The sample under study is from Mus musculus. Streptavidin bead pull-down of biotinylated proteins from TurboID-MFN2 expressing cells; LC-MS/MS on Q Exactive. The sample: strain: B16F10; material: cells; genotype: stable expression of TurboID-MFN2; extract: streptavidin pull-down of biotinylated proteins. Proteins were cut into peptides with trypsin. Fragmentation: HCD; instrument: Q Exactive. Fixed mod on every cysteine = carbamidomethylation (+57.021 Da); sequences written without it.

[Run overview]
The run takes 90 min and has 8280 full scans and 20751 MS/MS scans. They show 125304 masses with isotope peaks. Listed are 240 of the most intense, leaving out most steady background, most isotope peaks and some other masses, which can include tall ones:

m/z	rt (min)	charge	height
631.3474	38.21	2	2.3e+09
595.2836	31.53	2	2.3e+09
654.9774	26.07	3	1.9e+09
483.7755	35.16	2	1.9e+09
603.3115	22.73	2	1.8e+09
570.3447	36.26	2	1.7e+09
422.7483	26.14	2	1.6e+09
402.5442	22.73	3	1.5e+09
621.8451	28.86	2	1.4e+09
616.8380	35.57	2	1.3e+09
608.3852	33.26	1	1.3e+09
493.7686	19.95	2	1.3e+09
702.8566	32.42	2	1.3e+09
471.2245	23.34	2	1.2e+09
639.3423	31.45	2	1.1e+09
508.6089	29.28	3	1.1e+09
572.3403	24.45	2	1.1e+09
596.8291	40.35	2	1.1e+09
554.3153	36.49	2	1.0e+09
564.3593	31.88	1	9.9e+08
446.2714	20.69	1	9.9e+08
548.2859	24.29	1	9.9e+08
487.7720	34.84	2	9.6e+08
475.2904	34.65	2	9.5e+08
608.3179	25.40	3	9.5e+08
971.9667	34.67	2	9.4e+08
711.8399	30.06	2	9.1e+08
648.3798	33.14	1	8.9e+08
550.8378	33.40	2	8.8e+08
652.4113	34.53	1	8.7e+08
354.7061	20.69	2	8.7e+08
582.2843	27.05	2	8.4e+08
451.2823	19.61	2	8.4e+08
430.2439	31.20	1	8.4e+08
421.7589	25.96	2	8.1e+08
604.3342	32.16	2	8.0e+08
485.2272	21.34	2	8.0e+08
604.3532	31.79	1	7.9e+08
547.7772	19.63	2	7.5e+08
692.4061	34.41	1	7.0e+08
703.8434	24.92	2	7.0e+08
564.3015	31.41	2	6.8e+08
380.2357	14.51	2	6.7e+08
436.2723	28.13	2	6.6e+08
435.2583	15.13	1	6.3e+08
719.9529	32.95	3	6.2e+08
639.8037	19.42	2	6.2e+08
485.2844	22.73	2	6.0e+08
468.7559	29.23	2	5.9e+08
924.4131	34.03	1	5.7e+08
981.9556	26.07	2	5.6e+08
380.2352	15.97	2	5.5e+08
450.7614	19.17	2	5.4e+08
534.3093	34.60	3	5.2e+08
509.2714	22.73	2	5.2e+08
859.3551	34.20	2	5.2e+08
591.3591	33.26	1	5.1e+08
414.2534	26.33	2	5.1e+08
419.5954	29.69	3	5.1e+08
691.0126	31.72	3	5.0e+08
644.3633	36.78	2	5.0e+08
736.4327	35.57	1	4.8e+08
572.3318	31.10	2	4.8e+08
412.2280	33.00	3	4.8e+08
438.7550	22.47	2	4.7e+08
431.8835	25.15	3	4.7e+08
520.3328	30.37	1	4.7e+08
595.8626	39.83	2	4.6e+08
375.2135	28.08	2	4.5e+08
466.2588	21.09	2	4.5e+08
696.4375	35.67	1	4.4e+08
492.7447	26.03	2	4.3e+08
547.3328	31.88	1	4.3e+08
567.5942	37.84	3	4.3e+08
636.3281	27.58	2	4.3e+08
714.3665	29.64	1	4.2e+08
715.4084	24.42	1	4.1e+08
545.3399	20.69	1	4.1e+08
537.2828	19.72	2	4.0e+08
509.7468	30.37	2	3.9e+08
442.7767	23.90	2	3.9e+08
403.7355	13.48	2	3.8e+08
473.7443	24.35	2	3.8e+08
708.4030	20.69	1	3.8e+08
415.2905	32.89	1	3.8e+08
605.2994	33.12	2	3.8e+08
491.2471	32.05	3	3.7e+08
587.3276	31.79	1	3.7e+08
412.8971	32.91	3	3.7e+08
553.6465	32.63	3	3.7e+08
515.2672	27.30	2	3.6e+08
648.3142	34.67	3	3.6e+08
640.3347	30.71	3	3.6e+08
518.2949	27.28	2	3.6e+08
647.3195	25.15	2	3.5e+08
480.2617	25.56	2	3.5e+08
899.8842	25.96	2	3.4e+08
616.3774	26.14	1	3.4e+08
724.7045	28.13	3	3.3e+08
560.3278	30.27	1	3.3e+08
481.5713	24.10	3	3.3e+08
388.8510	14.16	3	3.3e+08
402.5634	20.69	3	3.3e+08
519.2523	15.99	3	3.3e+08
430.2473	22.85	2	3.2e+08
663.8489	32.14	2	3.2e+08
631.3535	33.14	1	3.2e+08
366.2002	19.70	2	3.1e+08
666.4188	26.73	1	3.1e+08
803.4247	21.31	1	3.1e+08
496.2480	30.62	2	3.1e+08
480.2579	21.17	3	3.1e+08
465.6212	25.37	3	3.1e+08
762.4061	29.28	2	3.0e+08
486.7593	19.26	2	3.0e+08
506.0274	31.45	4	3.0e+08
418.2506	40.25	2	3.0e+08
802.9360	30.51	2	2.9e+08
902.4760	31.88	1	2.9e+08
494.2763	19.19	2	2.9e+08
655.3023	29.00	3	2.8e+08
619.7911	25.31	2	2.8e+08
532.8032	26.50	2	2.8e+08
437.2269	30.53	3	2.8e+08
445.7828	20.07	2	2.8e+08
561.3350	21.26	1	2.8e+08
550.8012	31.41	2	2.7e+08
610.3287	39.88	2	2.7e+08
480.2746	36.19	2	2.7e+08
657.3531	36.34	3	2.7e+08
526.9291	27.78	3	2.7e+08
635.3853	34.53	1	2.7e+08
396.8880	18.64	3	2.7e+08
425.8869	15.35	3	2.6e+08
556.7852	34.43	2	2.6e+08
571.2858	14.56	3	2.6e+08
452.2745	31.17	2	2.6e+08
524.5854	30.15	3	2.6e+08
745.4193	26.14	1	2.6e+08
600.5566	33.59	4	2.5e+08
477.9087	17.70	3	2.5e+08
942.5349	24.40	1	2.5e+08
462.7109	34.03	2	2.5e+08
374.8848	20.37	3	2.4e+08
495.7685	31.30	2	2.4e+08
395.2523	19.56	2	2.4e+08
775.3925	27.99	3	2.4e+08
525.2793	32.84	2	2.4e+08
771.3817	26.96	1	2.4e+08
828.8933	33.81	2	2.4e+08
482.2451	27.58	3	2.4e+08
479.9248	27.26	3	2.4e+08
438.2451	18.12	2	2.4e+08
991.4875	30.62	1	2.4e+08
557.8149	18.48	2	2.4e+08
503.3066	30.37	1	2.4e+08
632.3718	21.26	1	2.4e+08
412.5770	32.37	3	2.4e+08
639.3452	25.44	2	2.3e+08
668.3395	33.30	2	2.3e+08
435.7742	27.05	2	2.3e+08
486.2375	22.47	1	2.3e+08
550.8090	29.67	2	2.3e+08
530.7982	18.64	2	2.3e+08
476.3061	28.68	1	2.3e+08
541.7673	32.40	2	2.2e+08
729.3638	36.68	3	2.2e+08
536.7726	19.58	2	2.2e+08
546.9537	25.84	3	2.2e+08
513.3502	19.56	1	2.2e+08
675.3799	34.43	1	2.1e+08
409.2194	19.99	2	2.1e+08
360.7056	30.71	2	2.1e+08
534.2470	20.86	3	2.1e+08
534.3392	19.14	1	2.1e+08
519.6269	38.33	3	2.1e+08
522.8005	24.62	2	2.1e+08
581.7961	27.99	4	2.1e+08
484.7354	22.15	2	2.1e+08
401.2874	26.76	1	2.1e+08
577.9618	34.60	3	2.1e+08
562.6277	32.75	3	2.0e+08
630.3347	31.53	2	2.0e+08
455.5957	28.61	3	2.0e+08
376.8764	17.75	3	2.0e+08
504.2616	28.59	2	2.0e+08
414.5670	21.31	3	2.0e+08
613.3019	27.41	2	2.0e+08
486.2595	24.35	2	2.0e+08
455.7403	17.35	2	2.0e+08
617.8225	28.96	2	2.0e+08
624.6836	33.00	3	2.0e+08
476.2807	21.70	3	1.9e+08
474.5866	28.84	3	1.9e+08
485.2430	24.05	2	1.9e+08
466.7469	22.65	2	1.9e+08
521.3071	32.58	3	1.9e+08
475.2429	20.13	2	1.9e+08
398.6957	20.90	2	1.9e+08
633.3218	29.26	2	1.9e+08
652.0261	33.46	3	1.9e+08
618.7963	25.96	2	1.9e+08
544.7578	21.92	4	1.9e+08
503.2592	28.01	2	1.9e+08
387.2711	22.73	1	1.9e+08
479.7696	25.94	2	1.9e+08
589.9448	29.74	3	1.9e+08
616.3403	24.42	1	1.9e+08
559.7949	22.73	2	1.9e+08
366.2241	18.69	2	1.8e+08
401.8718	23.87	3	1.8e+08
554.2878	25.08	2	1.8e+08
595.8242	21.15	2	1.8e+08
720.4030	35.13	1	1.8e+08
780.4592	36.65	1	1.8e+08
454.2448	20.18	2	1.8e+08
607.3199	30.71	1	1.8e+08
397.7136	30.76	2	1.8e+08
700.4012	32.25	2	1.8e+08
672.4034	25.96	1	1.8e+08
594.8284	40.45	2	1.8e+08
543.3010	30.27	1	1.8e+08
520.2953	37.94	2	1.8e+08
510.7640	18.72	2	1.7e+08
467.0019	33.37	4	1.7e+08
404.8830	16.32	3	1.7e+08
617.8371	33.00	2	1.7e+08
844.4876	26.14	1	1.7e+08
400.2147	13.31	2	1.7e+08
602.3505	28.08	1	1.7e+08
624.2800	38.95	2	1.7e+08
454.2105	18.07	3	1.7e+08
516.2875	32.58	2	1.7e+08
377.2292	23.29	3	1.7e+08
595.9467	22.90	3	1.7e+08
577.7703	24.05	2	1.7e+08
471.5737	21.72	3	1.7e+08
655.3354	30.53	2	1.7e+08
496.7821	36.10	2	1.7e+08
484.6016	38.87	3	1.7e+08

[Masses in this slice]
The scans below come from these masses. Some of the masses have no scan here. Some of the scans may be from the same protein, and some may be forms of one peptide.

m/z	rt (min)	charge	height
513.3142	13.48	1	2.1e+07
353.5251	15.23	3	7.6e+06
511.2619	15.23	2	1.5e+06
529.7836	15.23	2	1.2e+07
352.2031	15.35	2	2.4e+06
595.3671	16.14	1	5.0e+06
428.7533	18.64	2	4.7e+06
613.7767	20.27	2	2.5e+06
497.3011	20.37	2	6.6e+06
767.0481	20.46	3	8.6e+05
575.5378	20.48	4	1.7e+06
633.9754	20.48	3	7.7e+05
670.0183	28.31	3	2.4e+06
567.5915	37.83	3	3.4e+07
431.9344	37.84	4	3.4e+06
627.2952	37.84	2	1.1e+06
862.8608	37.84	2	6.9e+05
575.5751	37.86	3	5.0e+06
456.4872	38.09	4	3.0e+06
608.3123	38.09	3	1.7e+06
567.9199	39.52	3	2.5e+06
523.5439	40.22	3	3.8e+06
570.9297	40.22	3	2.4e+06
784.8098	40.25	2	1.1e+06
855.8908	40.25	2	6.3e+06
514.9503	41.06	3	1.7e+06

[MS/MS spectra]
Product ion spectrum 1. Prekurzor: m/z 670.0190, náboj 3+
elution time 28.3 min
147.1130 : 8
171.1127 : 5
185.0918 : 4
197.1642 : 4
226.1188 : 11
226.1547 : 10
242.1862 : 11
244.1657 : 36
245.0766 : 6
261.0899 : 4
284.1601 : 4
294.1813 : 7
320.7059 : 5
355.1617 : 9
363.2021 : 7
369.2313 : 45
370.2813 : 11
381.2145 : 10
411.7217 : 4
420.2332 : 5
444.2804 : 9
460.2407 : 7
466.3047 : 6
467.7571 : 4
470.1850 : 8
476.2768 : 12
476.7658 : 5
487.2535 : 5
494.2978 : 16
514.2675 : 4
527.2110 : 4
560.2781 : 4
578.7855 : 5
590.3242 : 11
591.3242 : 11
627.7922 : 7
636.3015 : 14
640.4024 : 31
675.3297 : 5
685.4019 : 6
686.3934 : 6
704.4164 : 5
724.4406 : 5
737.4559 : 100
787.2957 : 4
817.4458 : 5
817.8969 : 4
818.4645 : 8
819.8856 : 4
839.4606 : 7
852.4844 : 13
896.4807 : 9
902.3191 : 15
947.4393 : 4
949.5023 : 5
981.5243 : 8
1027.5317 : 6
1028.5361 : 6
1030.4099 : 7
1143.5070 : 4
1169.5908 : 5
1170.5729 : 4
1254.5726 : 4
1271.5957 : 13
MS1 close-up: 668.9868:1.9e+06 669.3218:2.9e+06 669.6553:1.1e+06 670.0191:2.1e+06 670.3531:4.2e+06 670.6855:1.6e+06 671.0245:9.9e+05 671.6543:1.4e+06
Likeliest peptide: KLKPQEN(deam)GMEDPPVSLPK (prob. 0.98)
From: Nucleolar protein 56 (Nop56, Q9D6Z1)
Identified fragments: 147.1130 y(1); 226.1188 int(PQ); 226.1547 y(2)-H2O; 242.1862 b(2); 244.1657 y(2); 245.0766 int(EN(deam)); 261.0899 int(ME); 284.1601 int(PVS); 294.1813 int(PPV); 320.7059 y(6)²⁺; 355.1617 int(PQE); 369.2313 y(7)²⁺; 370.2813 b(3); 381.2145 int(PPVS); 411.7217 b(7)-NH3²⁺; 420.2332 b(7)²⁺; 444.2804 y(4); 470.1850 int(PQEN(deam)); 494.2978 int(PPVSL); 514.2675 b(9)²⁺; 527.2110 int(PQEN(deam)G); 578.7855 b(10)²⁺; 627.7922 b(11)-NH3²⁺; 636.3015 b(11)²⁺; 640.4024 y(6); 724.4406 b(6); 737.4559 y(7); 817.8969 b(15)-NH3²⁺; 819.8856 y(15)²⁺; 839.4606 b(7); 852.4844 y(8); 896.4807 b(8); 981.5243 y(9); 1027.5317 b(9); 1028.5361 b(9) isotope; 1169.5908 y(11); 1254.5726 b(11)-NH3; 1271.5957 b(11)

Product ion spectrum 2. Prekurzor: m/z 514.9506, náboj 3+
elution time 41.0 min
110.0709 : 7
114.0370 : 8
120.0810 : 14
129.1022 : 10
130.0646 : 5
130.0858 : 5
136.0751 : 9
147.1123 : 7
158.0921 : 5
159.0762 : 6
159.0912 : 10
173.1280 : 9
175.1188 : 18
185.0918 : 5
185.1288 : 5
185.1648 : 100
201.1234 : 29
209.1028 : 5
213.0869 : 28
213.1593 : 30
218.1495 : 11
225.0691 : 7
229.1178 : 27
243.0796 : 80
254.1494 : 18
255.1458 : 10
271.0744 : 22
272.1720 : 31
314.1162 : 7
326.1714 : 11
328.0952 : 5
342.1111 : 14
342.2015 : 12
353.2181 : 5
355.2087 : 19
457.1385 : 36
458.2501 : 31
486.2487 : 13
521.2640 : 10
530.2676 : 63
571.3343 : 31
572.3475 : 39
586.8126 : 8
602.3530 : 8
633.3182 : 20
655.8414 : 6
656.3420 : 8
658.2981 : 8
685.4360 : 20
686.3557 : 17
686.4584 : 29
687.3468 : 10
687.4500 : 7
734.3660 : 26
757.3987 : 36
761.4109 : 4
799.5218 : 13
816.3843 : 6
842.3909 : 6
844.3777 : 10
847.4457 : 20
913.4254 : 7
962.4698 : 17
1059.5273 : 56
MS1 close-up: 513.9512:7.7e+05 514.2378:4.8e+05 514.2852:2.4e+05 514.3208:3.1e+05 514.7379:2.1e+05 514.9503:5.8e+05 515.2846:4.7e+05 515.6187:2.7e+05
Likeliest peptide: VIASLPDLTFMHAK (prob. 0.99)
From: Aftiphilin (Aftph, Q80WT5)
Identified fragments: 110.0709 imm H; 120.0810 imm F; 129.1022 y(1)-H2O; 130.0858 y(1)-NH3; 147.1123 y(1); 185.1648 a(2); 201.1234 y(2)-NH3; 213.1593 b(2); 218.1495 y(2); 326.1714 int(LPD); 353.2181 b(4)-H2O; 355.2087 y(3); 486.2487 y(4); 521.2640 y(9)-H2O²⁺; 530.2676 y(9)²⁺; 586.8126 y(10)²⁺; 633.3182 y(5); 734.3660 y(6); 847.4457 y(7); 962.4698 y(8); 1059.5273 y(9)

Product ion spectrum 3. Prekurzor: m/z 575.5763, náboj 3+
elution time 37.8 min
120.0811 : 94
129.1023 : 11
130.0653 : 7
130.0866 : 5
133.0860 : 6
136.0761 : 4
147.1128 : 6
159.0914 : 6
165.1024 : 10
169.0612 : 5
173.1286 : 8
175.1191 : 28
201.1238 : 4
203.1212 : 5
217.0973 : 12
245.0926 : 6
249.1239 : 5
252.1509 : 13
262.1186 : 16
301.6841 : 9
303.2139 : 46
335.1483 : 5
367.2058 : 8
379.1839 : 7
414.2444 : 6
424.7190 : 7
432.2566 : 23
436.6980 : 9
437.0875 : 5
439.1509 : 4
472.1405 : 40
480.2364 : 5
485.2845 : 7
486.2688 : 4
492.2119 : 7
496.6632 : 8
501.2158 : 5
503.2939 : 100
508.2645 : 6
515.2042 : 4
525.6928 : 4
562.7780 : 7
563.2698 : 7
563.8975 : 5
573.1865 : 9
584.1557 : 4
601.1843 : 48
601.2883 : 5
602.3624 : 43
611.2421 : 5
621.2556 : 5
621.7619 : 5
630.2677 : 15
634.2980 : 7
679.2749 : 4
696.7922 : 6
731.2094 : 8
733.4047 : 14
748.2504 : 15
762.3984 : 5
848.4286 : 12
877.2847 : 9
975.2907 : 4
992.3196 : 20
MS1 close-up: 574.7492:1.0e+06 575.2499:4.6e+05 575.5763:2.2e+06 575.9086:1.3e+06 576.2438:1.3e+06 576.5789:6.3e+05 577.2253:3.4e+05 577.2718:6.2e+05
Likeliest peptide: FNADEFEDMVAEKR and an aluminium ion in place of three protons (+23.958 Da), position not fixed by the fragments (prob. 0.90)
From: Large ribosomal subunit protein uL16 (Rpl10, Q6ZWV3)
Identified fragments: 120.0811 imm F; 175.1191 y(1); 245.0926 b(2)-NH3; 252.1509 y(4)²⁺; 262.1186 b(2); 301.6841 y(5)²⁺; 303.2139 y(2); 367.2058 y(6)²⁺; 414.2444 y(3)-H2O; 424.7190 y(7)²⁺; 432.2566 y(3); 480.2364 y(8)-H2O²⁺; 485.2845 y(4)-H2O; 486.2688 y(4)-NH3; 503.2939 y(4); 562.7780 y(9)²⁺; 573.1865 a(5); 584.1557 b(5)-NH3; 601.1843 b(5); 602.3624 y(5); 630.2677 y(10)-H2O²⁺; 696.7922 y(11)²⁺; 733.4047 y(6); 748.2504 b(6); 848.4286 y(7); 975.2907 b(8)-NH3; 992.3196 b(8)

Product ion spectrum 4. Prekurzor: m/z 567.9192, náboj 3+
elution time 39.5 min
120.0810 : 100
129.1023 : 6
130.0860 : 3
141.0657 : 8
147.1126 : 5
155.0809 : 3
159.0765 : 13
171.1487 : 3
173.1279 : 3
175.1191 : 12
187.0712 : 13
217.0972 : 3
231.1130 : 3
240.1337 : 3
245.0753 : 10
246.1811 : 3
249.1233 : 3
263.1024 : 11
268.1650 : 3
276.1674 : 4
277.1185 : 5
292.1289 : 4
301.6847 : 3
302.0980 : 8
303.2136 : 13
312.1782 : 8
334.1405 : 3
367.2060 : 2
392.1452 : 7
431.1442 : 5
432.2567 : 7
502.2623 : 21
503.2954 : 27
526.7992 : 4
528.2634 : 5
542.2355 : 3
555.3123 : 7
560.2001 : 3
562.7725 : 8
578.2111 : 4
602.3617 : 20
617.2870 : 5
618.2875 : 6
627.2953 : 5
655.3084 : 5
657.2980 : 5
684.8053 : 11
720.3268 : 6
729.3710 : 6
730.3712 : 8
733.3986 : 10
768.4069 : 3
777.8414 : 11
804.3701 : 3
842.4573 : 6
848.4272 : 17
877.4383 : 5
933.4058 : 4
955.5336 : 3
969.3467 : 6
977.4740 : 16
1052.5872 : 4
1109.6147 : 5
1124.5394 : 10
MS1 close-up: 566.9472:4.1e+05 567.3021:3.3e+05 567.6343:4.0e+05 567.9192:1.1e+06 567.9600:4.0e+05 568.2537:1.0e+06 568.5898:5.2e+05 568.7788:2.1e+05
Against scan 3, the neutral mass is about 22.97 Da lighter. The peaks in common include scan 3's y(3), y(4), y(5), y(5)²⁺, y(6), y(6)²⁺, y(7) and y(9)²⁺. Moved by the same mass: that scan's b(5) to 578.2111, b(8) to 969.3467.
Likeliest peptide: FN(deam)ADEFEDMVAEKR (prob. 0.99)
From: Large ribosomal subunit protein uL16 (Rpl10, Q6ZWV3)
Identified fragments: 120.0810 imm F; 159.0765 int(N(deam)A-CO); 175.1191 y(1); 187.0712 int(N(deam)A); 245.0753 int(DE); 249.1233 int(EF-CO); 263.1024 b(2); 277.1185 int(EF); 301.6847 y(5)²⁺; 302.0980 int(N(deam)AD); 303.2136 y(2); 334.1405 b(3); 367.2060 y(6)²⁺; 392.1452 int(DEF); 431.1442 int(N(deam)ADE); 432.2567 y(3); 503.2954 y(4); 560.2001 b(5)-H2O; 562.7725 y(9)²⁺; 578.2111 b(5); 602.3617 y(5); 618.2875 y(10)-H2O²⁺; 627.2953 y(10)²⁺; 684.8053 y(11)²⁺; 720.3268 y(12)²⁺; 733.3986 y(6); 777.8414 y(13)²⁺; 848.4272 y(7); 969.3467 b(8); 977.4740 y(8); 1124.5394 y(9)

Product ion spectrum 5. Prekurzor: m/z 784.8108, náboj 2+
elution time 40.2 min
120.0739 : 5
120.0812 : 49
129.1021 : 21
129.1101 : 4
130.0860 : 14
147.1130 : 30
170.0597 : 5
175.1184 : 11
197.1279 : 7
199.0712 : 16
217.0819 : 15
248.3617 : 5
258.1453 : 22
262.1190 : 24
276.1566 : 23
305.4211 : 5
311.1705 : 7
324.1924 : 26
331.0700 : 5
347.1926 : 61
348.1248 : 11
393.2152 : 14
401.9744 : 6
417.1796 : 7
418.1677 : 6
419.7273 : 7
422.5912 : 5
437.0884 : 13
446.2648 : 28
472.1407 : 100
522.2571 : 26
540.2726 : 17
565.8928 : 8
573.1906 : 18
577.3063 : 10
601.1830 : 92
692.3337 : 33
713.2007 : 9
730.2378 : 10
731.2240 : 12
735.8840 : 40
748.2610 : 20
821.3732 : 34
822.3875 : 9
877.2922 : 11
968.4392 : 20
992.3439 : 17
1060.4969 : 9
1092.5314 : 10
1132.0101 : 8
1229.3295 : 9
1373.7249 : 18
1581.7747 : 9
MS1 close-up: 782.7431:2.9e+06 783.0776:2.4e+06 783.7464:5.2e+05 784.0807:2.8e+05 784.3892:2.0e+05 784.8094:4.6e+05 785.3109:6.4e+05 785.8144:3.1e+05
Relative to scan 3, this peptide measures about 156.10 Da lighter. The peaks in common include that scan's b(2), b(5) and b(6). Moved by the same mass: that scan's y(2) to 147.1130 (y(1) here), y(3) to 276.1566 (y(2) here), y(4) to 347.1926 (y(3) here), y(5) to 446.2648 (y(4) here), y(6) to 577.3063 (y(5) here).
Likeliest peptide: FNADEFEDMVAEK and an aluminium ion in place of three protons (+23.958 Da), position not fixed by the fragments (prob. 0.90)
From: Large ribosomal subunit protein uL16 (Rpl10, Q6ZWV3)
Identified fragments: 120.0812 imm F; 129.1021 y(1)-H2O; 130.0860 y(1)-NH3; 147.1130 y(1); 258.1453 y(2)-H2O; 262.1190 b(2); 276.1566 y(2); 347.1926 y(3); 417.1796 int(DMVA); 446.2648 y(4); 472.1407 b(4); 573.1906 a(5); 577.3063 y(5); 601.1830 b(5); 692.3337 y(6); 730.2378 b(6)-H2O; 731.2240 b(6)-NH3; 748.2610 b(6); 821.3732 y(7); 877.2922 b(7); 968.4392 y(8)

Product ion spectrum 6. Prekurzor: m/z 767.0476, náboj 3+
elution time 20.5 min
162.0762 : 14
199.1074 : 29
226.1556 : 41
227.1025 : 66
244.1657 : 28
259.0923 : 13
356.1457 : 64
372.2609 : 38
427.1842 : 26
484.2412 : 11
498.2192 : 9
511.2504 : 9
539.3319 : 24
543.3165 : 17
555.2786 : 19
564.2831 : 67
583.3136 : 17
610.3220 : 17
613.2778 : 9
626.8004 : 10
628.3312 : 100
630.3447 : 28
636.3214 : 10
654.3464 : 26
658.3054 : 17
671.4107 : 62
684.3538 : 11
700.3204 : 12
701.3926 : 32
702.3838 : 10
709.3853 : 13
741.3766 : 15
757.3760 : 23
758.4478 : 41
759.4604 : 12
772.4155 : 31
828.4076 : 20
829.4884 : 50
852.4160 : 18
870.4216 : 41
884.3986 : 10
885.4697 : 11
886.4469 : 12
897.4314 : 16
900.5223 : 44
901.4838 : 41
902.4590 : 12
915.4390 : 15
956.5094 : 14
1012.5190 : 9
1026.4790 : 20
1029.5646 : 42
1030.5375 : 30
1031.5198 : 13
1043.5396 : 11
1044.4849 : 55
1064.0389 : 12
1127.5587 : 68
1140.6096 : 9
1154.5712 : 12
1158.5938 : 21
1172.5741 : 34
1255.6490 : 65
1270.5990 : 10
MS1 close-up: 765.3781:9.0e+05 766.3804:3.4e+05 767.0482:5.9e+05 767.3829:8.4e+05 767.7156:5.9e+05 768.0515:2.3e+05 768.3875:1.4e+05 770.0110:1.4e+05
Likeliest peptide: SSPKEEVASEPEEAASPTTPKK (prob. 0.98)
From: Nucleolar protein 56 (Nop56, Q9D6Z1)
Identified fragments: 199.1074 int(PT); 226.1556 int(PK); 227.1025 int(EP); 259.0923 int(EE); 356.1457 int(EPE); 372.2609 y(3); 427.1842 int(PEEA); 484.2412 int(PKEE); 498.2192 int(PEEAA); 511.2504 b(5)-H2O; 583.3136 int(PKEEV); 626.8004 b(12)-H2O²⁺; 628.3312 y(12)²⁺; 654.3464 int(PKEEVA); 658.3054 b(6); 671.4107 y(6); 700.3204 b(13)²⁺; 757.3760 b(7); 758.4478 y(7); 828.4076 b(8); 829.4884 y(8); 897.4314 b(9)-H2O; 900.5223 y(9); 915.4390 b(9); 1012.5190 y(10)-NH3; 1026.4790 b(10)-H2O; 1029.5646 y(10); 1044.4849 b(10); 1140.6096 y(11)-H2O; 1158.5938 y(11); 1255.6490 y(12); 1270.5990 b(12)

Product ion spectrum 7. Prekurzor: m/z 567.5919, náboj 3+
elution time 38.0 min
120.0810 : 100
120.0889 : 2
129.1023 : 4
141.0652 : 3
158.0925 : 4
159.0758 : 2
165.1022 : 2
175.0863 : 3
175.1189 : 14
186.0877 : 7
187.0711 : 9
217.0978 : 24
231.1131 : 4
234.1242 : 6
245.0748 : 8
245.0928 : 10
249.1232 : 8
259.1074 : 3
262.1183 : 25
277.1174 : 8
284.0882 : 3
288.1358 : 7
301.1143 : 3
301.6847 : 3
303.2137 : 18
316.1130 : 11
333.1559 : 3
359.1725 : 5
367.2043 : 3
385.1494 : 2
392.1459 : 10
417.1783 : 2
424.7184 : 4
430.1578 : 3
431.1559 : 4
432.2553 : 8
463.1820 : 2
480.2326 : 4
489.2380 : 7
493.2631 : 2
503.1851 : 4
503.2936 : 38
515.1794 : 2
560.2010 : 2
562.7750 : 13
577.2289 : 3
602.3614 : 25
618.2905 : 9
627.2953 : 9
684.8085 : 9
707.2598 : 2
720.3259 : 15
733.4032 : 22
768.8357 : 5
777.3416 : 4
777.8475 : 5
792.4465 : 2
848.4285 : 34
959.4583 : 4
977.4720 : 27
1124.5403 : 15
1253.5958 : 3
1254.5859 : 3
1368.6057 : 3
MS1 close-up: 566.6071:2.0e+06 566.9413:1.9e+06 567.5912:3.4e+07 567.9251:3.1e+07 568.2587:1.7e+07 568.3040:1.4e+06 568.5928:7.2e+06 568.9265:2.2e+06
Against scan 4, the neutral mass is about 0.98 Da lighter. The peaks in common include scan 4's y(6)²⁺, y(7), y(8), y(9), y(9)²⁺, y(10)²⁺, y(11)²⁺ and y(12)²⁺. Shifted by that mass, divided by the ion's charge: that scan's b(2) to 262.1183, b(3) to 333.1559, b(5) to 577.2289, y(13)²⁺ to 777.3416.
Likeliest peptide: FNADEFEDMVAEKR (prob. 0.99)
From: Large ribosomal subunit protein uL16 (Rpl10, Q6ZWV3)
Identified fragments: 120.0810 imm F; 158.0925 y(1)-NH3; 159.0758 int(AD-CO); 175.1189 y(1); 186.0877 int(NA); 187.0711 int(AD); 234.1242 a(2); 245.0748 int(DE); 245.0928 b(2)-NH3; 249.1232 int(EF-CO); 259.1074 int(EF-H2O); 262.1183 b(2); 277.1174 int(EF); 301.1143 int(NAD); 301.6847 y(5)²⁺; 303.2137 y(2); 316.1130 int(ADE); 333.1559 b(3); 367.2043 y(6)²⁺; 392.1459 int(DEF); 417.1783 int(DMVA); 424.7184 y(7)²⁺; 430.1578 int(NADE); 431.1559 b(4)-NH3; 432.2553 y(3); 463.1820 int(ADEF); 480.2326 y(8)-H2O²⁺; 489.2380 y(8)²⁺; 503.2936 y(4); 560.2010 b(5)-NH3; 562.7750 y(9)²⁺; 577.2289 b(5); 602.3614 y(5); 618.2905 y(10)-H2O²⁺; 627.2953 y(10)²⁺; 684.8085 y(11)²⁺; 707.2598 b(6)-NH3; 720.3259 y(12)²⁺; 733.4032 y(6); 768.8357 y(13)-NH3²⁺; 777.3416 y(13)²⁺; 777.8475 y(13)²⁺ isotope; 848.4285 y(7); 959.4583 y(8)-H2O; 977.4720 y(8); 1124.5403 y(9); 1368.6057 y(11)

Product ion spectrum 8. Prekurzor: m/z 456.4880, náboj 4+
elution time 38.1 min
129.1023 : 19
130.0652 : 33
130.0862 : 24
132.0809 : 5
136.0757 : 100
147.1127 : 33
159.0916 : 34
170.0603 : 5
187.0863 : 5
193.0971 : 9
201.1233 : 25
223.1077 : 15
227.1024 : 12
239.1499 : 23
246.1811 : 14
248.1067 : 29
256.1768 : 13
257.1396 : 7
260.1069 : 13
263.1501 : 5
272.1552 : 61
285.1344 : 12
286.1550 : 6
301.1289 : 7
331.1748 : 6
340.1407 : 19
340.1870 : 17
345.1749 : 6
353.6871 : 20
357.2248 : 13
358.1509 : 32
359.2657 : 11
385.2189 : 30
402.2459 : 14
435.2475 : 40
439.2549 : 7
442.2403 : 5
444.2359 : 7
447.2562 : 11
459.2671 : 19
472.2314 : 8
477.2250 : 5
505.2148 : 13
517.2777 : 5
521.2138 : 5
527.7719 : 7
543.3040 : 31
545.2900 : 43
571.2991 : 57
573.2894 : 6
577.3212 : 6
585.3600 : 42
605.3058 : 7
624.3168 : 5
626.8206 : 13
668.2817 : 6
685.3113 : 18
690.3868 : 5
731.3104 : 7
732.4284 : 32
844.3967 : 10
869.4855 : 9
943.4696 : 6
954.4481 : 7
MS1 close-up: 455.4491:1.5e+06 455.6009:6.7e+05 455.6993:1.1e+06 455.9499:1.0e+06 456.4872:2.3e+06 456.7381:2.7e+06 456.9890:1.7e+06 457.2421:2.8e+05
Likeliest peptide: VREWYGYHFPELVK (prob. 0.99)
From: Nucleolar protein 56 (Nop56, Q9D6Z1)
Identified fragments: 129.1023 y(1)-H2O; 130.0862 y(1)-NH3; 136.0757 imm Y; 147.1127 y(1); 159.0916 imm W; 227.1024 int(PE); 239.1499 b(2)-NH3; 246.1811 y(2); 256.1768 b(2); 257.1396 int(HF-CO); 285.1344 int(HF); 286.1550 b(4)²⁺; 301.1289 int(YH); 340.1870 int(PEL); 357.2248 a(3); 358.1509 int(GYH); 359.2657 y(3); 385.2189 b(3); 435.2475 y(7)²⁺; 439.2549 int(PELV); 472.2314 int(REW); 521.2138 int(YGYH); 543.3040 a(4); 545.2900 y(9)²⁺; 571.2991 b(4); 585.3600 y(5); 626.8206 y(10)²⁺; 732.4284 y(6); 869.4855 y(7); 954.4481 b(7)

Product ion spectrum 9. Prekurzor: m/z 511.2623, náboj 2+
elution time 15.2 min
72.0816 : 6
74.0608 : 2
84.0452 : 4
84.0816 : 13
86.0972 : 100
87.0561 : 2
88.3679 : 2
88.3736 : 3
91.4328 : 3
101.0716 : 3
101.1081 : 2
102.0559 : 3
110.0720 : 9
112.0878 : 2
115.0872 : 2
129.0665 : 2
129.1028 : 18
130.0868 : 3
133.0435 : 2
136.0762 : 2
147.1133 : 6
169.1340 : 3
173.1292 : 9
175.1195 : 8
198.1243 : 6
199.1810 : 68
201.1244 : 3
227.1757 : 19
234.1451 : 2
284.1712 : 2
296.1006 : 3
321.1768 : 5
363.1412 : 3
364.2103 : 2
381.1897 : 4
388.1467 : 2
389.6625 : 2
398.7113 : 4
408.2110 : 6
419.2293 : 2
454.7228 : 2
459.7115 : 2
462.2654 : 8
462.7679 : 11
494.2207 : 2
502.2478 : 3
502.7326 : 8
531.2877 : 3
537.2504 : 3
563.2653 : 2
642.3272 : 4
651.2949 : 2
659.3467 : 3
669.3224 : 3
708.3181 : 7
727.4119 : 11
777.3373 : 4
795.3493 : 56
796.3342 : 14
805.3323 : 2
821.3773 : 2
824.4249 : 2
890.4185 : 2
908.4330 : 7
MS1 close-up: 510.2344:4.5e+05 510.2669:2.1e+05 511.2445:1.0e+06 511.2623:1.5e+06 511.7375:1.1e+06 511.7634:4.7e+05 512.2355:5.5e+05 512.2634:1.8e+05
Likeliest peptide: LLSGNESSSK (prob. 0.99)
From: Protein FAM133B (Fam133b, Q9CVI2)
Identified fragments: 84.0452 imm E-H2O; 84.0816 imm K-NH3; 86.0972 imm L/I; 87.0561 imm N; 101.1081 imm K; 102.0559 imm E; 129.1028 y(1)-H2O; 130.0868 y(1)-NH3; 147.1133 y(1); 173.1292 int(LS-CO); 199.1810 a(2); 201.1244 int(LS); 227.1757 b(2); 234.1451 y(2); 321.1768 y(3); 388.1467 int(SGNE); 389.6625 y(8)-NH3²⁺; 408.2110 y(4); 454.7228 y(9)²⁺; 537.2504 y(5); 651.2949 y(6); 708.3181 y(7); 777.3373 y(8)-H2O; 795.3493 y(8); 890.4185 y(9)-H2O; 908.4330 y(9)

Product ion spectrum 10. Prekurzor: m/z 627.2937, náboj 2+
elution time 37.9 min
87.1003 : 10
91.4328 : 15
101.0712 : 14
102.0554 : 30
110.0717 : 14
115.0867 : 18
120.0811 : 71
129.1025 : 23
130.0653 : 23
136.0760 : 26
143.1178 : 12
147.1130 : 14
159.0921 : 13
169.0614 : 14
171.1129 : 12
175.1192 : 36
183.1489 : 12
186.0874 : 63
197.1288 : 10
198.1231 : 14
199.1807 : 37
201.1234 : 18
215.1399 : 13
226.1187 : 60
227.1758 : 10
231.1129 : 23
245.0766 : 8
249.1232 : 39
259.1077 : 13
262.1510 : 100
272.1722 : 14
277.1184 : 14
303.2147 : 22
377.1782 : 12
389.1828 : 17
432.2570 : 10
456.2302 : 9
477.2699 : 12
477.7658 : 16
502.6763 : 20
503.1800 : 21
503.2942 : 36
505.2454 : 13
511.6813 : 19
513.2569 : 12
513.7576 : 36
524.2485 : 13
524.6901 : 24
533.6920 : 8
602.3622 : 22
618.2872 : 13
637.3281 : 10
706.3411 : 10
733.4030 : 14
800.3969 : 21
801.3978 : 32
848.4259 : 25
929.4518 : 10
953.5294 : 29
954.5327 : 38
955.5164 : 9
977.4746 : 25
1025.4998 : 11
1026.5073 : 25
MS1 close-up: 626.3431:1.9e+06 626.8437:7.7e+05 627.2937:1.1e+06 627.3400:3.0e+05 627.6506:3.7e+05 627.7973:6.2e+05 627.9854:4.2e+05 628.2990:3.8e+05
Against scan 7, the neutral mass is about 447.18 Da lighter. The peaks in common include that scan's y(1), y(2), y(3), y(4), y(5), y(6), y(7) and y(8).
Likeliest peptide: EFEDMVAEKR (prob. 0.99)
From: Large ribosomal subunit protein uL16 (Rpl10, Q6ZWV3)
Identified fragments: 102.0554 a(1); 120.0811 imm F; 175.1192 y(1); 249.1232 a(2); 259.1077 b(2)-H2O; 277.1184 b(2); 303.2147 y(2); 432.2570 y(3); 503.1800 b(4)-H2O; 503.2942 y(4); 602.3622 y(5); 618.2872 p-H2O²⁺; 733.4030 y(6); 848.4259 y(7); 977.4746 y(8)

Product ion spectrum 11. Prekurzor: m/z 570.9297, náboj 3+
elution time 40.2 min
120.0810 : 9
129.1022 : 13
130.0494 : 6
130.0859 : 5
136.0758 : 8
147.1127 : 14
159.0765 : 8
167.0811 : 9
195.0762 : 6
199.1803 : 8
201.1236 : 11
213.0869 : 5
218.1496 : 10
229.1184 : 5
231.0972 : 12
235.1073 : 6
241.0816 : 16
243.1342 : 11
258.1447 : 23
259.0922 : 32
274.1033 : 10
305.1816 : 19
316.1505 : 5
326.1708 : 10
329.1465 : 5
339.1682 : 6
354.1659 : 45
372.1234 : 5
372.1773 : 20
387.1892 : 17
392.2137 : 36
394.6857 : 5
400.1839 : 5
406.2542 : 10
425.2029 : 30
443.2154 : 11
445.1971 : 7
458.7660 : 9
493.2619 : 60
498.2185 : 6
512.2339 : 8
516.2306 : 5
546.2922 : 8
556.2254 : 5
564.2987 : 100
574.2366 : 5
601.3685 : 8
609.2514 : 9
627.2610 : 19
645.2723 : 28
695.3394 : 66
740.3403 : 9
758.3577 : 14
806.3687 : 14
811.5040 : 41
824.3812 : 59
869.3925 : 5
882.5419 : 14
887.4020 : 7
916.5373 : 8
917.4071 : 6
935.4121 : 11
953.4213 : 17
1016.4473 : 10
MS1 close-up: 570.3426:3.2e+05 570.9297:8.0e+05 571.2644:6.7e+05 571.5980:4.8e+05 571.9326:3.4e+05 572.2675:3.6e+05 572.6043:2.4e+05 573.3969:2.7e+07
Likeliest peptide: EELASDLEEMATSSAK (prob. 0.99)
From: Nucleolar protein 56 (Nop56, Q9D6Z1)
Identified fragments: 129.1022 y(1)-H2O; 130.0859 y(1)-NH3; 147.1127 y(1); 159.0765 int(AS); 201.1236 y(2)-NH3; 218.1496 y(2); 229.1184 int(DL); 231.0972 a(2); 241.0816 b(2)-H2O; 243.1342 int(EL); 259.0922 b(2); 274.1033 int(ASD); 305.1816 y(3); 316.1505 int(SDL); 339.1682 y(7)-H2O²⁺; 354.1659 b(3)-H2O; 372.1773 b(3); 387.1892 int(LASD); 392.2137 y(4); 425.2029 b(4)-H2O; 443.2154 b(4); 493.2619 y(5); 512.2339 b(5)-H2O; 546.2922 y(6)-H2O; 564.2987 y(6); 627.2610 b(6)-H2O; 645.2723 b(6); 695.3394 y(7); 740.3403 b(7)-H2O; 758.3577 b(7); 806.3687 y(8)-H2O; 824.3812 y(8); 869.3925 b(8)-H2O; 887.4020 b(8); 935.4121 y(9)-H2O; 953.4213 y(9); 1016.4473 b(9)

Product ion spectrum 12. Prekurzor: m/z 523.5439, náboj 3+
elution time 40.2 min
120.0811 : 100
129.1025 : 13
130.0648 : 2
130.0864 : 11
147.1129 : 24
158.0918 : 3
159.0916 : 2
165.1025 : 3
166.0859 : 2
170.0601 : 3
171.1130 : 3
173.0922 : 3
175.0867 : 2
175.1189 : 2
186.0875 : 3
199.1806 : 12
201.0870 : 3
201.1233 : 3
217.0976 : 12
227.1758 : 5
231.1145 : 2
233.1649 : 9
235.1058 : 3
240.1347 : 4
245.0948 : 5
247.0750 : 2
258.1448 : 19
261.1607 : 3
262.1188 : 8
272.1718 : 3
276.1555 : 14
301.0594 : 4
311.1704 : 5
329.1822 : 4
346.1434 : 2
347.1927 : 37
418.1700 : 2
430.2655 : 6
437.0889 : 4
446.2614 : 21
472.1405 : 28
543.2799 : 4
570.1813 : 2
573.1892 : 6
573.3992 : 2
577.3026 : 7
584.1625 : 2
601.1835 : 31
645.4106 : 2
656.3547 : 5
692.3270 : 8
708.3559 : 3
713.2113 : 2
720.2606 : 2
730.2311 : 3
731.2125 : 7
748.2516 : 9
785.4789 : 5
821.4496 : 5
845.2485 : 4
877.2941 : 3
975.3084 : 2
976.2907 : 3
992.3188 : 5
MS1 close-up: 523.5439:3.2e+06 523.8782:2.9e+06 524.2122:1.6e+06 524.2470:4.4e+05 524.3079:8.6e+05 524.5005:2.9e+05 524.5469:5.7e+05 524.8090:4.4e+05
The same neutral mass as scan 5, in a different charge state and at about the same time. Shared peaks include scan 5's b(6), b(7), y(1), y(2), y(3), y(4), y(5) and y(6).
Likeliest peptide: FNADEFEDMVAEK with an aluminium ion in place of three protons (+23.958 Da); the site is not settled (prob. 0.90)
From: Large ribosomal subunit protein uL16 (Rpl10, Q6ZWV3)
Identified fragments: 120.0811 imm F; 129.1025 y(1)-H2O; 130.0864 y(1)-NH3; 147.1129 y(1); 158.0918 int(NA-CO); 171.1130 int(VA); 173.0922 int(AE-CO); 186.0875 int(NA); 201.0870 int(AE); 231.1145 int(MV); 245.0948 b(2)-NH3; 247.0750 int(DM); 258.1448 y(2)-H2O; 262.1188 b(2); 276.1555 y(2); 329.1822 y(3)-H2O; 346.1434 int(DMV); 347.1927 y(3); 446.2614 y(4); 472.1405 b(4); 573.1892 a(5); 577.3026 y(5); 584.1625 b(5)-NH3; 601.1835 b(5); 692.3270 y(6); 720.2606 a(6); 748.2516 b(6); 877.2941 b(7); 992.3188 b(8)

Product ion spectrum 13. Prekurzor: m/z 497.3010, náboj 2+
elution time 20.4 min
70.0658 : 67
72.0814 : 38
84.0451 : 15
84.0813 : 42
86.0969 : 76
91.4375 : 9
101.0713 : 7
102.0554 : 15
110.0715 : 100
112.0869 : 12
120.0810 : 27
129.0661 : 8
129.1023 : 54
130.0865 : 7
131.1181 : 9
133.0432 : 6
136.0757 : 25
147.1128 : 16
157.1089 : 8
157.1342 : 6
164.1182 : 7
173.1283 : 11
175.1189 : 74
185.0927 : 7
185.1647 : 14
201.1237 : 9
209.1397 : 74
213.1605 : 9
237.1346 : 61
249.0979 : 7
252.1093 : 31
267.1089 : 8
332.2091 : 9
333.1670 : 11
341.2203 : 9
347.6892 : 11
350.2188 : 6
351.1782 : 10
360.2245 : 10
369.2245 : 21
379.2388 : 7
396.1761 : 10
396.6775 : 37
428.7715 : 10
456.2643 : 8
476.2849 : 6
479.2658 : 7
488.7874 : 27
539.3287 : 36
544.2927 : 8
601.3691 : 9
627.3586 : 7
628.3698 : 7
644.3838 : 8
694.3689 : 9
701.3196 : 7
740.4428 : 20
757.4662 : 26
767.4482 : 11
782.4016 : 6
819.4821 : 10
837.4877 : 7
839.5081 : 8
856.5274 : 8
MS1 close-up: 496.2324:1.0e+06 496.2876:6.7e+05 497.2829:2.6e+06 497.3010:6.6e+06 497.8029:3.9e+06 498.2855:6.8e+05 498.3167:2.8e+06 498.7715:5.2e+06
Likeliest peptide: HVIEALRR (prob. 0.98)
From: Large ribosomal subunit protein uL16 (Rpl10, Q6ZWV3) (or a close relative)
Identified fragments: 72.0814 imm V; 84.0451 imm E-H2O; 86.0969 imm L/I; 102.0554 imm E; 110.0715 imm H; 112.0869 imm R-NH3; 157.1089 y(1)-H2O; 175.1189 y(1); 185.1647 int(VI-CO); 209.1397 a(2); 213.1605 int(VI); 237.1346 b(2); 332.2091 b(3)-H2O; 350.2188 b(3); 379.2388 y(6)²⁺; 428.7715 y(7)²⁺; 479.2658 b(4); 488.7874 p-NH3²⁺; 627.3586 y(5)-NH3; 644.3838 y(5); 740.4428 y(6)-NH3; 757.4662 y(6); 819.4821 b(7); 839.5081 y(7)-NH3

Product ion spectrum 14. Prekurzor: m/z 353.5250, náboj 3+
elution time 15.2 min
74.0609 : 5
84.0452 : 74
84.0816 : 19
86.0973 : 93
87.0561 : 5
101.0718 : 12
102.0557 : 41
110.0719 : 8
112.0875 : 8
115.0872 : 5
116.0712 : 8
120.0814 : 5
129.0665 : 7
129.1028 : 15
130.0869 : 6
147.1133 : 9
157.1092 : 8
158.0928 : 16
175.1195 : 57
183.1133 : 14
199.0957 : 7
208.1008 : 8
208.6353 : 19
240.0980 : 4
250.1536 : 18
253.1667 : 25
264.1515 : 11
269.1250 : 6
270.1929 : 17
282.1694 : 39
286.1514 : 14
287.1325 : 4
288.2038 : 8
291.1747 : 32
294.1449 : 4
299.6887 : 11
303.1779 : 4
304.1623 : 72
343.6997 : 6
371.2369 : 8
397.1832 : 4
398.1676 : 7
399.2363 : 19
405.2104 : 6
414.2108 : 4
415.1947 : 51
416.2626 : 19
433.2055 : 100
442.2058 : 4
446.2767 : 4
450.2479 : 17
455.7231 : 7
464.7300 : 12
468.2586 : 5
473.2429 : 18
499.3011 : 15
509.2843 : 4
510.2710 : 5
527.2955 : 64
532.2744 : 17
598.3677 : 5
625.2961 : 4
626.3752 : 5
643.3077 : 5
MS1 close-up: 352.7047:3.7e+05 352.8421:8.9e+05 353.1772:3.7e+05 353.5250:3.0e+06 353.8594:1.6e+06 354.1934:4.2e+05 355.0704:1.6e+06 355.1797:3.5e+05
Likeliest peptide: LREQVEER (prob. 0.99)
From: Nucleolar protein 56 (Nop56, Q9D6Z1)
Identified fragments: 84.0452 imm E-H2O; 86.0973 imm L/I; 101.0718 imm Q; 102.0557 imm E; 112.0875 imm R-NH3; 157.1092 y(1)-H2O; 158.0928 y(1)-NH3; 175.1195 y(1); 208.1008 y(3)-H2O²⁺; 253.1667 b(2)-NH3; 264.1515 b(4)²⁺; 270.1929 b(2); 286.1514 y(2)-H2O; 287.1325 y(2)-NH3; 304.1623 y(2); 371.2369 a(3); 399.2363 b(3); 414.2108 int(REQ); 415.1947 y(3)-H2O; 433.2055 y(3); 464.7300 y(7)-NH3²⁺; 473.2429 y(7)²⁺; 499.3011 a(4); 509.2843 b(4)-H2O; 510.2710 b(4)-NH3; 527.2955 b(4); 532.2744 y(4); 643.3077 y(5)-NH3

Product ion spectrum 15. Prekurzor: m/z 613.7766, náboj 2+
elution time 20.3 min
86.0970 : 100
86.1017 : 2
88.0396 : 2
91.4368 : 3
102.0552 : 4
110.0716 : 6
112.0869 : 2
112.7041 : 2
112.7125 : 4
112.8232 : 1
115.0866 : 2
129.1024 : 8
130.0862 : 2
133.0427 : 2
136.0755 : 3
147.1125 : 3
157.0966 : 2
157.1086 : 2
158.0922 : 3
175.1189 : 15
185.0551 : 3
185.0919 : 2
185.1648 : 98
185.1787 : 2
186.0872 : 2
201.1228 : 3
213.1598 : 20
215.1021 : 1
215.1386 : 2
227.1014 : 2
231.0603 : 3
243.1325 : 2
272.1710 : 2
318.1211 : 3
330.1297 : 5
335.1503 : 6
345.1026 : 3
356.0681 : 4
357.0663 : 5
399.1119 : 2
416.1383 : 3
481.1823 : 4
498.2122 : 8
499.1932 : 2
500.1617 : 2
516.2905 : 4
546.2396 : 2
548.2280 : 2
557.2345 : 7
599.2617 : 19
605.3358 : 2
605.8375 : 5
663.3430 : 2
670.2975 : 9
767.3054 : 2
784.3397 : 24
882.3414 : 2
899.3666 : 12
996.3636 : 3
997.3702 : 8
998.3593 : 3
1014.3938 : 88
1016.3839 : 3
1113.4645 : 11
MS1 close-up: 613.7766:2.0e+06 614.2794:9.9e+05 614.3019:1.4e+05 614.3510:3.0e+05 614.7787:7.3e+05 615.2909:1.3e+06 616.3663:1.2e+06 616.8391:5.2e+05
Likeliest peptide: IVN(deam)DNATYCR (prob. 0.99)
From: Nucleolar protein 56 (Nop56, Q9D6Z1)
Identified fragments: 86.0970 imm L/I; 88.0396 imm D; 112.0869 imm R-NH3; 133.0427 imm C(cam); 136.0755 imm Y; 157.1086 y(1)-H2O; 158.0922 y(1)-NH3; 175.1189 y(1); 185.1648 a(2); 186.0872 int(NA); 213.1598 b(2); 215.1021 int(VN(deam)); 231.0603 int(N(deam)D); 318.1211 y(2)-NH3; 330.1297 int(VN(deam)D); 335.1503 y(2); 345.1026 int(N(deam)DN); 416.1383 int(N(deam)DNA); 481.1823 y(3)-NH3; 498.2122 y(3); 548.2280 y(9)-H2O²⁺; 557.2345 y(9)²⁺; 599.2617 y(4); 670.2975 y(5); 784.3397 y(6); 882.3414 y(7)-NH3; 899.3666 y(7); 997.3702 y(8)-NH3; 1014.3938 y(8); 1113.4645 y(9)

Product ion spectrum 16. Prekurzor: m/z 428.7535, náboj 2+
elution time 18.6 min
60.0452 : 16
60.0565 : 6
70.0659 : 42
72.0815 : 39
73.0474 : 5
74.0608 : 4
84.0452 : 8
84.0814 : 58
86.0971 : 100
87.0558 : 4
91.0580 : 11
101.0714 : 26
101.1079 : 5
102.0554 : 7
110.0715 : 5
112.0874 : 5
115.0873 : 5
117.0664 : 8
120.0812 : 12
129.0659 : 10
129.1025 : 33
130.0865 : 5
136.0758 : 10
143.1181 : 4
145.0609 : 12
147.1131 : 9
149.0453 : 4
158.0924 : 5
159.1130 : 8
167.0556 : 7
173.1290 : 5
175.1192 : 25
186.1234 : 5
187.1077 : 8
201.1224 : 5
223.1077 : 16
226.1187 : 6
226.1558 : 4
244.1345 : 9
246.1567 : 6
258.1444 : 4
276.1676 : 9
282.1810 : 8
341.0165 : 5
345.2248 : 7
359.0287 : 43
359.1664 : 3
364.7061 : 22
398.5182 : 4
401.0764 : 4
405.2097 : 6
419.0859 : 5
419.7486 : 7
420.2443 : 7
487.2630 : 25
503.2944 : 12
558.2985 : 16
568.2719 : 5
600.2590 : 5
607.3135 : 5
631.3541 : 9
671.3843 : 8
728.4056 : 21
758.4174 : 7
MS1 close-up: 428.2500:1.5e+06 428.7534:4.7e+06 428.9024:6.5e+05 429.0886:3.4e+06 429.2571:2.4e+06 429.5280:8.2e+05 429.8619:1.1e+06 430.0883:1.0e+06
Likeliest peptide: KPQGTVAR (prob. 0.99)
From: Large ribosomal subunit protein uL16 (Rpl10, Q6ZWV3) (or a close relative)
Identified fragments: 70.0659 imm P; 72.0815 imm V; 74.0608 imm T; 84.0452 imm Q-NH3; 84.0814 imm K-NH3; 101.0714 imm Q; 101.1079 a(1); 112.0874 imm R-NH3; 158.0924 y(1)-NH3; 175.1192 y(1); 226.1558 b(2); 246.1567 y(2); 258.1444 int(GTV); 345.2248 y(3); 364.7061 y(7)²⁺; 419.7486 p-H2O²⁺; 420.2443 p-NH3²⁺; 503.2944 y(5); 631.3541 y(6); 728.4056 y(7)

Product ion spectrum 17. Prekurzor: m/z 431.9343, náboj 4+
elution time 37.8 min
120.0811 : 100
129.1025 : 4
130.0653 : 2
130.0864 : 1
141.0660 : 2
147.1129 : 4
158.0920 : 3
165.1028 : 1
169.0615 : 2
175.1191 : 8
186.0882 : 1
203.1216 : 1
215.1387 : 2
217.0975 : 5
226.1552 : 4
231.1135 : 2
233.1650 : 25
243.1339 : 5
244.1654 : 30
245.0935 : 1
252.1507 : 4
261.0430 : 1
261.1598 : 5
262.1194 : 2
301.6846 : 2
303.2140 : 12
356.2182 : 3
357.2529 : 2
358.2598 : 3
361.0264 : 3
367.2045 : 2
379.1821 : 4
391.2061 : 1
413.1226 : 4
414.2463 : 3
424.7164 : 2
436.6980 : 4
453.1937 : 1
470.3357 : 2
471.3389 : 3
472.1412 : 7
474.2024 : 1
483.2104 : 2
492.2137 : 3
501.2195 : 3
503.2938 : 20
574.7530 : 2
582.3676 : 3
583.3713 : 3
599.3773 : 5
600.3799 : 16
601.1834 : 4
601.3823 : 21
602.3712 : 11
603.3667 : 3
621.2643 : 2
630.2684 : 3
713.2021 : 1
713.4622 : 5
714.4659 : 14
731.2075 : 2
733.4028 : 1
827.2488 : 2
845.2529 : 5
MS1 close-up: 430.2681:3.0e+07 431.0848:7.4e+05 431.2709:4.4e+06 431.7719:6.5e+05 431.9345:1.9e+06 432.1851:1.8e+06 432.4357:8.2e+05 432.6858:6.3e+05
The same neutral mass as scan 3, at another charge and at about the same time. A modification may sit on another residue here, which would move the fragments between the two sites. The peaks in common include that scan's b(2), y(1), y(2), y(4), y(4)²⁺, y(5)²⁺, y(6) and y(6)²⁺.
Likeliest peptide: FNADEFEDMVAEKR with an aluminium ion in place of three protons (+23.958 Da) (unlocalised) (prob. 0.90)
From: Large ribosomal subunit protein uL16 (Rpl10, Q6ZWV3)
Identified fragments: 120.0811 imm F; 158.0920 y(1)-NH3; 175.1191 y(1); 186.0882 int(NA); 245.0935 b(2)-NH3; 252.1507 y(4)²⁺; 262.1194 b(2); 301.6846 y(5)²⁺; 303.2140 y(2); 367.2045 y(6)²⁺; 414.2463 y(3)-H2O; 436.6980 y(7)²⁺; 492.2137 y(8)-H2O²⁺; 501.2195 y(8)²⁺; 503.2938 y(4); 574.7530 y(9)²⁺; 630.2684 y(10)-H2O²⁺; 733.4028 y(6)

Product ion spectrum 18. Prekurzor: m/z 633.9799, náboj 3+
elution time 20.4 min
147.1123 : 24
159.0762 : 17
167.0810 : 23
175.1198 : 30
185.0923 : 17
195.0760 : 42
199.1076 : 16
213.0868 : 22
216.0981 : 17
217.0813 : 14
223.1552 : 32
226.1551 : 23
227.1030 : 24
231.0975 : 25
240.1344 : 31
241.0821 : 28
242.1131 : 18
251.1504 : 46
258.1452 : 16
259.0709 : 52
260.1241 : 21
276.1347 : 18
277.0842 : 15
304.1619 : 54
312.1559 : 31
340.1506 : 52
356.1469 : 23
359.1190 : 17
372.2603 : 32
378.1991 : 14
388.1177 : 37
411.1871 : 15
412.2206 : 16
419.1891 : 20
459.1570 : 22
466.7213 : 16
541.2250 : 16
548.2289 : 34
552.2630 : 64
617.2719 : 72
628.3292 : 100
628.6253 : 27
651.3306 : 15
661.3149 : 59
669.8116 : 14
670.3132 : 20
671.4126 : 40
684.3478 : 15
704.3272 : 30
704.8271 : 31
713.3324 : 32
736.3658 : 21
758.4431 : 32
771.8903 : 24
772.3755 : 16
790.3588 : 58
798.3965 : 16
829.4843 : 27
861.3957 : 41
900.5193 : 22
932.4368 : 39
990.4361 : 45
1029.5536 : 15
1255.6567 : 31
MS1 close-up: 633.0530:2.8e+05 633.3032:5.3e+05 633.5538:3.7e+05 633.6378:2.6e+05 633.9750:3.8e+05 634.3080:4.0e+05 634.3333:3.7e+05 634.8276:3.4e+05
Compared with scan 6, the neutral mass is about 399.20 Da lighter. Recurring here: scan 6's y(3), y(6), y(7), y(8), y(9), y(10), y(12) and y(12)²⁺.
Likeliest peptide: EEVASEPEEAASPTTPKK (prob. 0.99)
From: Nucleolar protein 56 (Nop56, Q9D6Z1)
Identified fragments: 147.1123 y(1); 231.0975 a(2); 240.1344 int(VAS-H2O); 241.0821 b(2)-H2O; 258.1452 int(VAS); 340.1506 b(3)-H2O; 356.1469 int(EPE); 372.2603 y(3); 411.1871 b(4)-H2O; 628.3292 y(12)²⁺; 671.4126 y(6); 684.3478 y(13)-NH3²⁺; 736.3658 y(14)²⁺; 758.4431 y(7); 771.8903 y(15)²⁺; 829.4843 y(8); 900.5193 y(9); 1029.5536 y(10); 1255.6567 y(12)

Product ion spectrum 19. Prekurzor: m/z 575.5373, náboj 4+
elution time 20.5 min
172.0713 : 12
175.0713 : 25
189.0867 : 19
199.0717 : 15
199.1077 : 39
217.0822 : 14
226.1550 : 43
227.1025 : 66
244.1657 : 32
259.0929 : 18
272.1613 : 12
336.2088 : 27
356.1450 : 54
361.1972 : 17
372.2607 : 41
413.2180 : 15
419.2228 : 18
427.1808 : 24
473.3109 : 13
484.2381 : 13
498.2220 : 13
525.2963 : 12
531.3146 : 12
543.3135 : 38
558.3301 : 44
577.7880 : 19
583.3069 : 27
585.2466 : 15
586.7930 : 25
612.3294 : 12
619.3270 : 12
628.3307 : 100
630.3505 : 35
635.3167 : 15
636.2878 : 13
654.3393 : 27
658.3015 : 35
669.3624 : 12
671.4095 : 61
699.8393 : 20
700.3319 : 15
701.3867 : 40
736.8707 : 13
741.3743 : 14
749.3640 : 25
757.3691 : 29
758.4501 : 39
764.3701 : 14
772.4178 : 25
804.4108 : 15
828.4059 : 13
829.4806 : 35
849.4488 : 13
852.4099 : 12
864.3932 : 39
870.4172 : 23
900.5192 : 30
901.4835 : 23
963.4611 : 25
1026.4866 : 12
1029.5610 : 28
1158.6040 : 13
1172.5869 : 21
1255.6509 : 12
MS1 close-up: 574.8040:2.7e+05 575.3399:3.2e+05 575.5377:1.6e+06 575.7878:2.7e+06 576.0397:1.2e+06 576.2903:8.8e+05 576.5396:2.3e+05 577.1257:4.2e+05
Same neutral mass as scan 6, at another charge and at about the same time. Shared peaks include that scan's y(6), y(7), y(8), y(9), y(10), y(11), y(12) and y(12)²⁺.
Likeliest peptide: SSPKEEVASEPEEAASPTTPKK (prob. 0.99)
From: Nucleolar protein 56 (Nop56, Q9D6Z1)
Identified fragments: 175.0713 b(2); 336.2088 y(6)²⁺; 356.1450 int(EPE); 372.2607 y(3); 419.2228 y(12)³⁺; 427.1808 int(PEEA); 473.3109 y(4); 484.2381 int(PKEE); 498.2220 int(PEEAA); 583.3069 int(PKEEV); 619.3270 y(12)-H2O²⁺; 628.3307 y(12)²⁺; 658.3015 b(6); 671.4095 y(6); 757.3691 b(7); 758.4501 y(7); 828.4059 b(8); 829.4806 y(8); 900.5192 y(9); 1026.4866 b(10)-H2O; 1029.5610 y(10); 1158.6040 y(11); 1255.6509 y(12)

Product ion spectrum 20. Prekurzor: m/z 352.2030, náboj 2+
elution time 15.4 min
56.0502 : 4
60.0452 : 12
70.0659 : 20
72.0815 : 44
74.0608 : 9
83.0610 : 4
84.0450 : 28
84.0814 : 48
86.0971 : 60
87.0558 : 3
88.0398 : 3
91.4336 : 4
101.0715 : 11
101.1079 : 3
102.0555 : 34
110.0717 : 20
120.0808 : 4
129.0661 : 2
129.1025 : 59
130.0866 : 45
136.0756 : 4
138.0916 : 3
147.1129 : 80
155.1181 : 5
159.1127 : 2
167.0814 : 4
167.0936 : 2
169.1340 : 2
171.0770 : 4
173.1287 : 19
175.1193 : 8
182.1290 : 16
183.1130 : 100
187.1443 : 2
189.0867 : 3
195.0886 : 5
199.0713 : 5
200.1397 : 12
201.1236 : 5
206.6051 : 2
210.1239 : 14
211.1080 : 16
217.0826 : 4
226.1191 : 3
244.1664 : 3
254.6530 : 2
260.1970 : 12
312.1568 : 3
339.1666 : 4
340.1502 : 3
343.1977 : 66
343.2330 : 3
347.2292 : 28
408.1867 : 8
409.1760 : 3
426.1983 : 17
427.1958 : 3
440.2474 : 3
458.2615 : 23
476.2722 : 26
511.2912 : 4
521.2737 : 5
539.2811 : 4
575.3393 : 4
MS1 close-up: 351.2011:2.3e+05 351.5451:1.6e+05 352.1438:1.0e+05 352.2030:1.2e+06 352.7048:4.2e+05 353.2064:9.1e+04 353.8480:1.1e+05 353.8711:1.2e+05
Likeliest peptide: not identified

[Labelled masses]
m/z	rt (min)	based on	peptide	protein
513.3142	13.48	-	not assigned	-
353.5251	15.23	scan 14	LREQVEER	Nop56
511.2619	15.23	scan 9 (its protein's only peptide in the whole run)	LLSGNESSSK	Fam133b (rests on one peptide)
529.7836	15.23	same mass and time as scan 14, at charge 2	LREQVEER	Nop56
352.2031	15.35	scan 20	not assigned	-
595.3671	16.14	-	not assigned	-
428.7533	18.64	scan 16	KPQGTVAR	Rpl10 (or a close relative)
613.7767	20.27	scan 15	IVN(deam)DNATYCR	Nop56
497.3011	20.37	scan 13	HVIEALRR	Rpl10 (or a close relative)
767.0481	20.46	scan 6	SSPKEEVASEPEEAASPTTPKK	Nop56
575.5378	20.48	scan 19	SSPKEEVASEPEEAASPTTPKK	Nop56
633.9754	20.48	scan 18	EEVASEPEEAASPTTPKK	Nop56
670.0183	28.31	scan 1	KLKPQEN(deam)GMEDPPVSLPK	Nop56
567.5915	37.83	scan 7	FNADEFEDMVAEKR	Rpl10
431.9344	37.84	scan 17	FNADEFEDMVAEKR + an aluminium ion in place of three protons (+23.958 Da) (site open)	Rpl10
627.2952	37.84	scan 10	EFEDMVAEKR	Rpl10
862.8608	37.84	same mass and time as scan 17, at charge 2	FNADEFEDMVAEKR with an aluminium ion in place of three protons (+23.958 Da); the site is not settled	Rpl10
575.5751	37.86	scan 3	FNADEFEDMVAEKR plus an aluminium ion in place of three protons (+23.958 Da), site not determined	Rpl10
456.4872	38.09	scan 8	VREWYGYHFPELVK	Nop56
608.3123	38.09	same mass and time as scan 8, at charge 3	VREWYGYHFPELVK	Nop56
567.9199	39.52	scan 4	FN(deam)ADEFEDMVAEKR	Rpl10
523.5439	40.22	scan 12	FNADEFEDMVAEK plus an aluminium ion in place of three protons (+23.958 Da), site not determined	Rpl10
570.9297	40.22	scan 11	EELASDLEEMATSSAK	Nop56
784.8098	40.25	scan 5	FNADEFEDMVAEK, carrying an aluminium ion in place of three protons (+23.958 Da) at an undetermined site	Rpl10
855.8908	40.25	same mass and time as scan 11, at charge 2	EELASDLEEMATSSAK	Nop56
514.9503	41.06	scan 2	VIASLPDLTFMHAK	Aftph

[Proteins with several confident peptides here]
- Scans 1, 6, 8, 11, 14, 15, 18 and 19: 7 peptides of Nucleolar protein 56 (Nop56, Q9D6Z1). These scans cover residues 189-212, 397-404, 483-500, 509-524 and 528-549 of its 580 residues.
- Scans 3, 4, 5, 7, 10, 12, 13, 16 and 17: 5 peptides of Large ribosomal subunit protein uL16 (Rpl10, Q6ZWV3). These scans cover residues 121-128, 147-154 and 176-189 of its 214 residues. 2 of the peptides could also come from a close relative.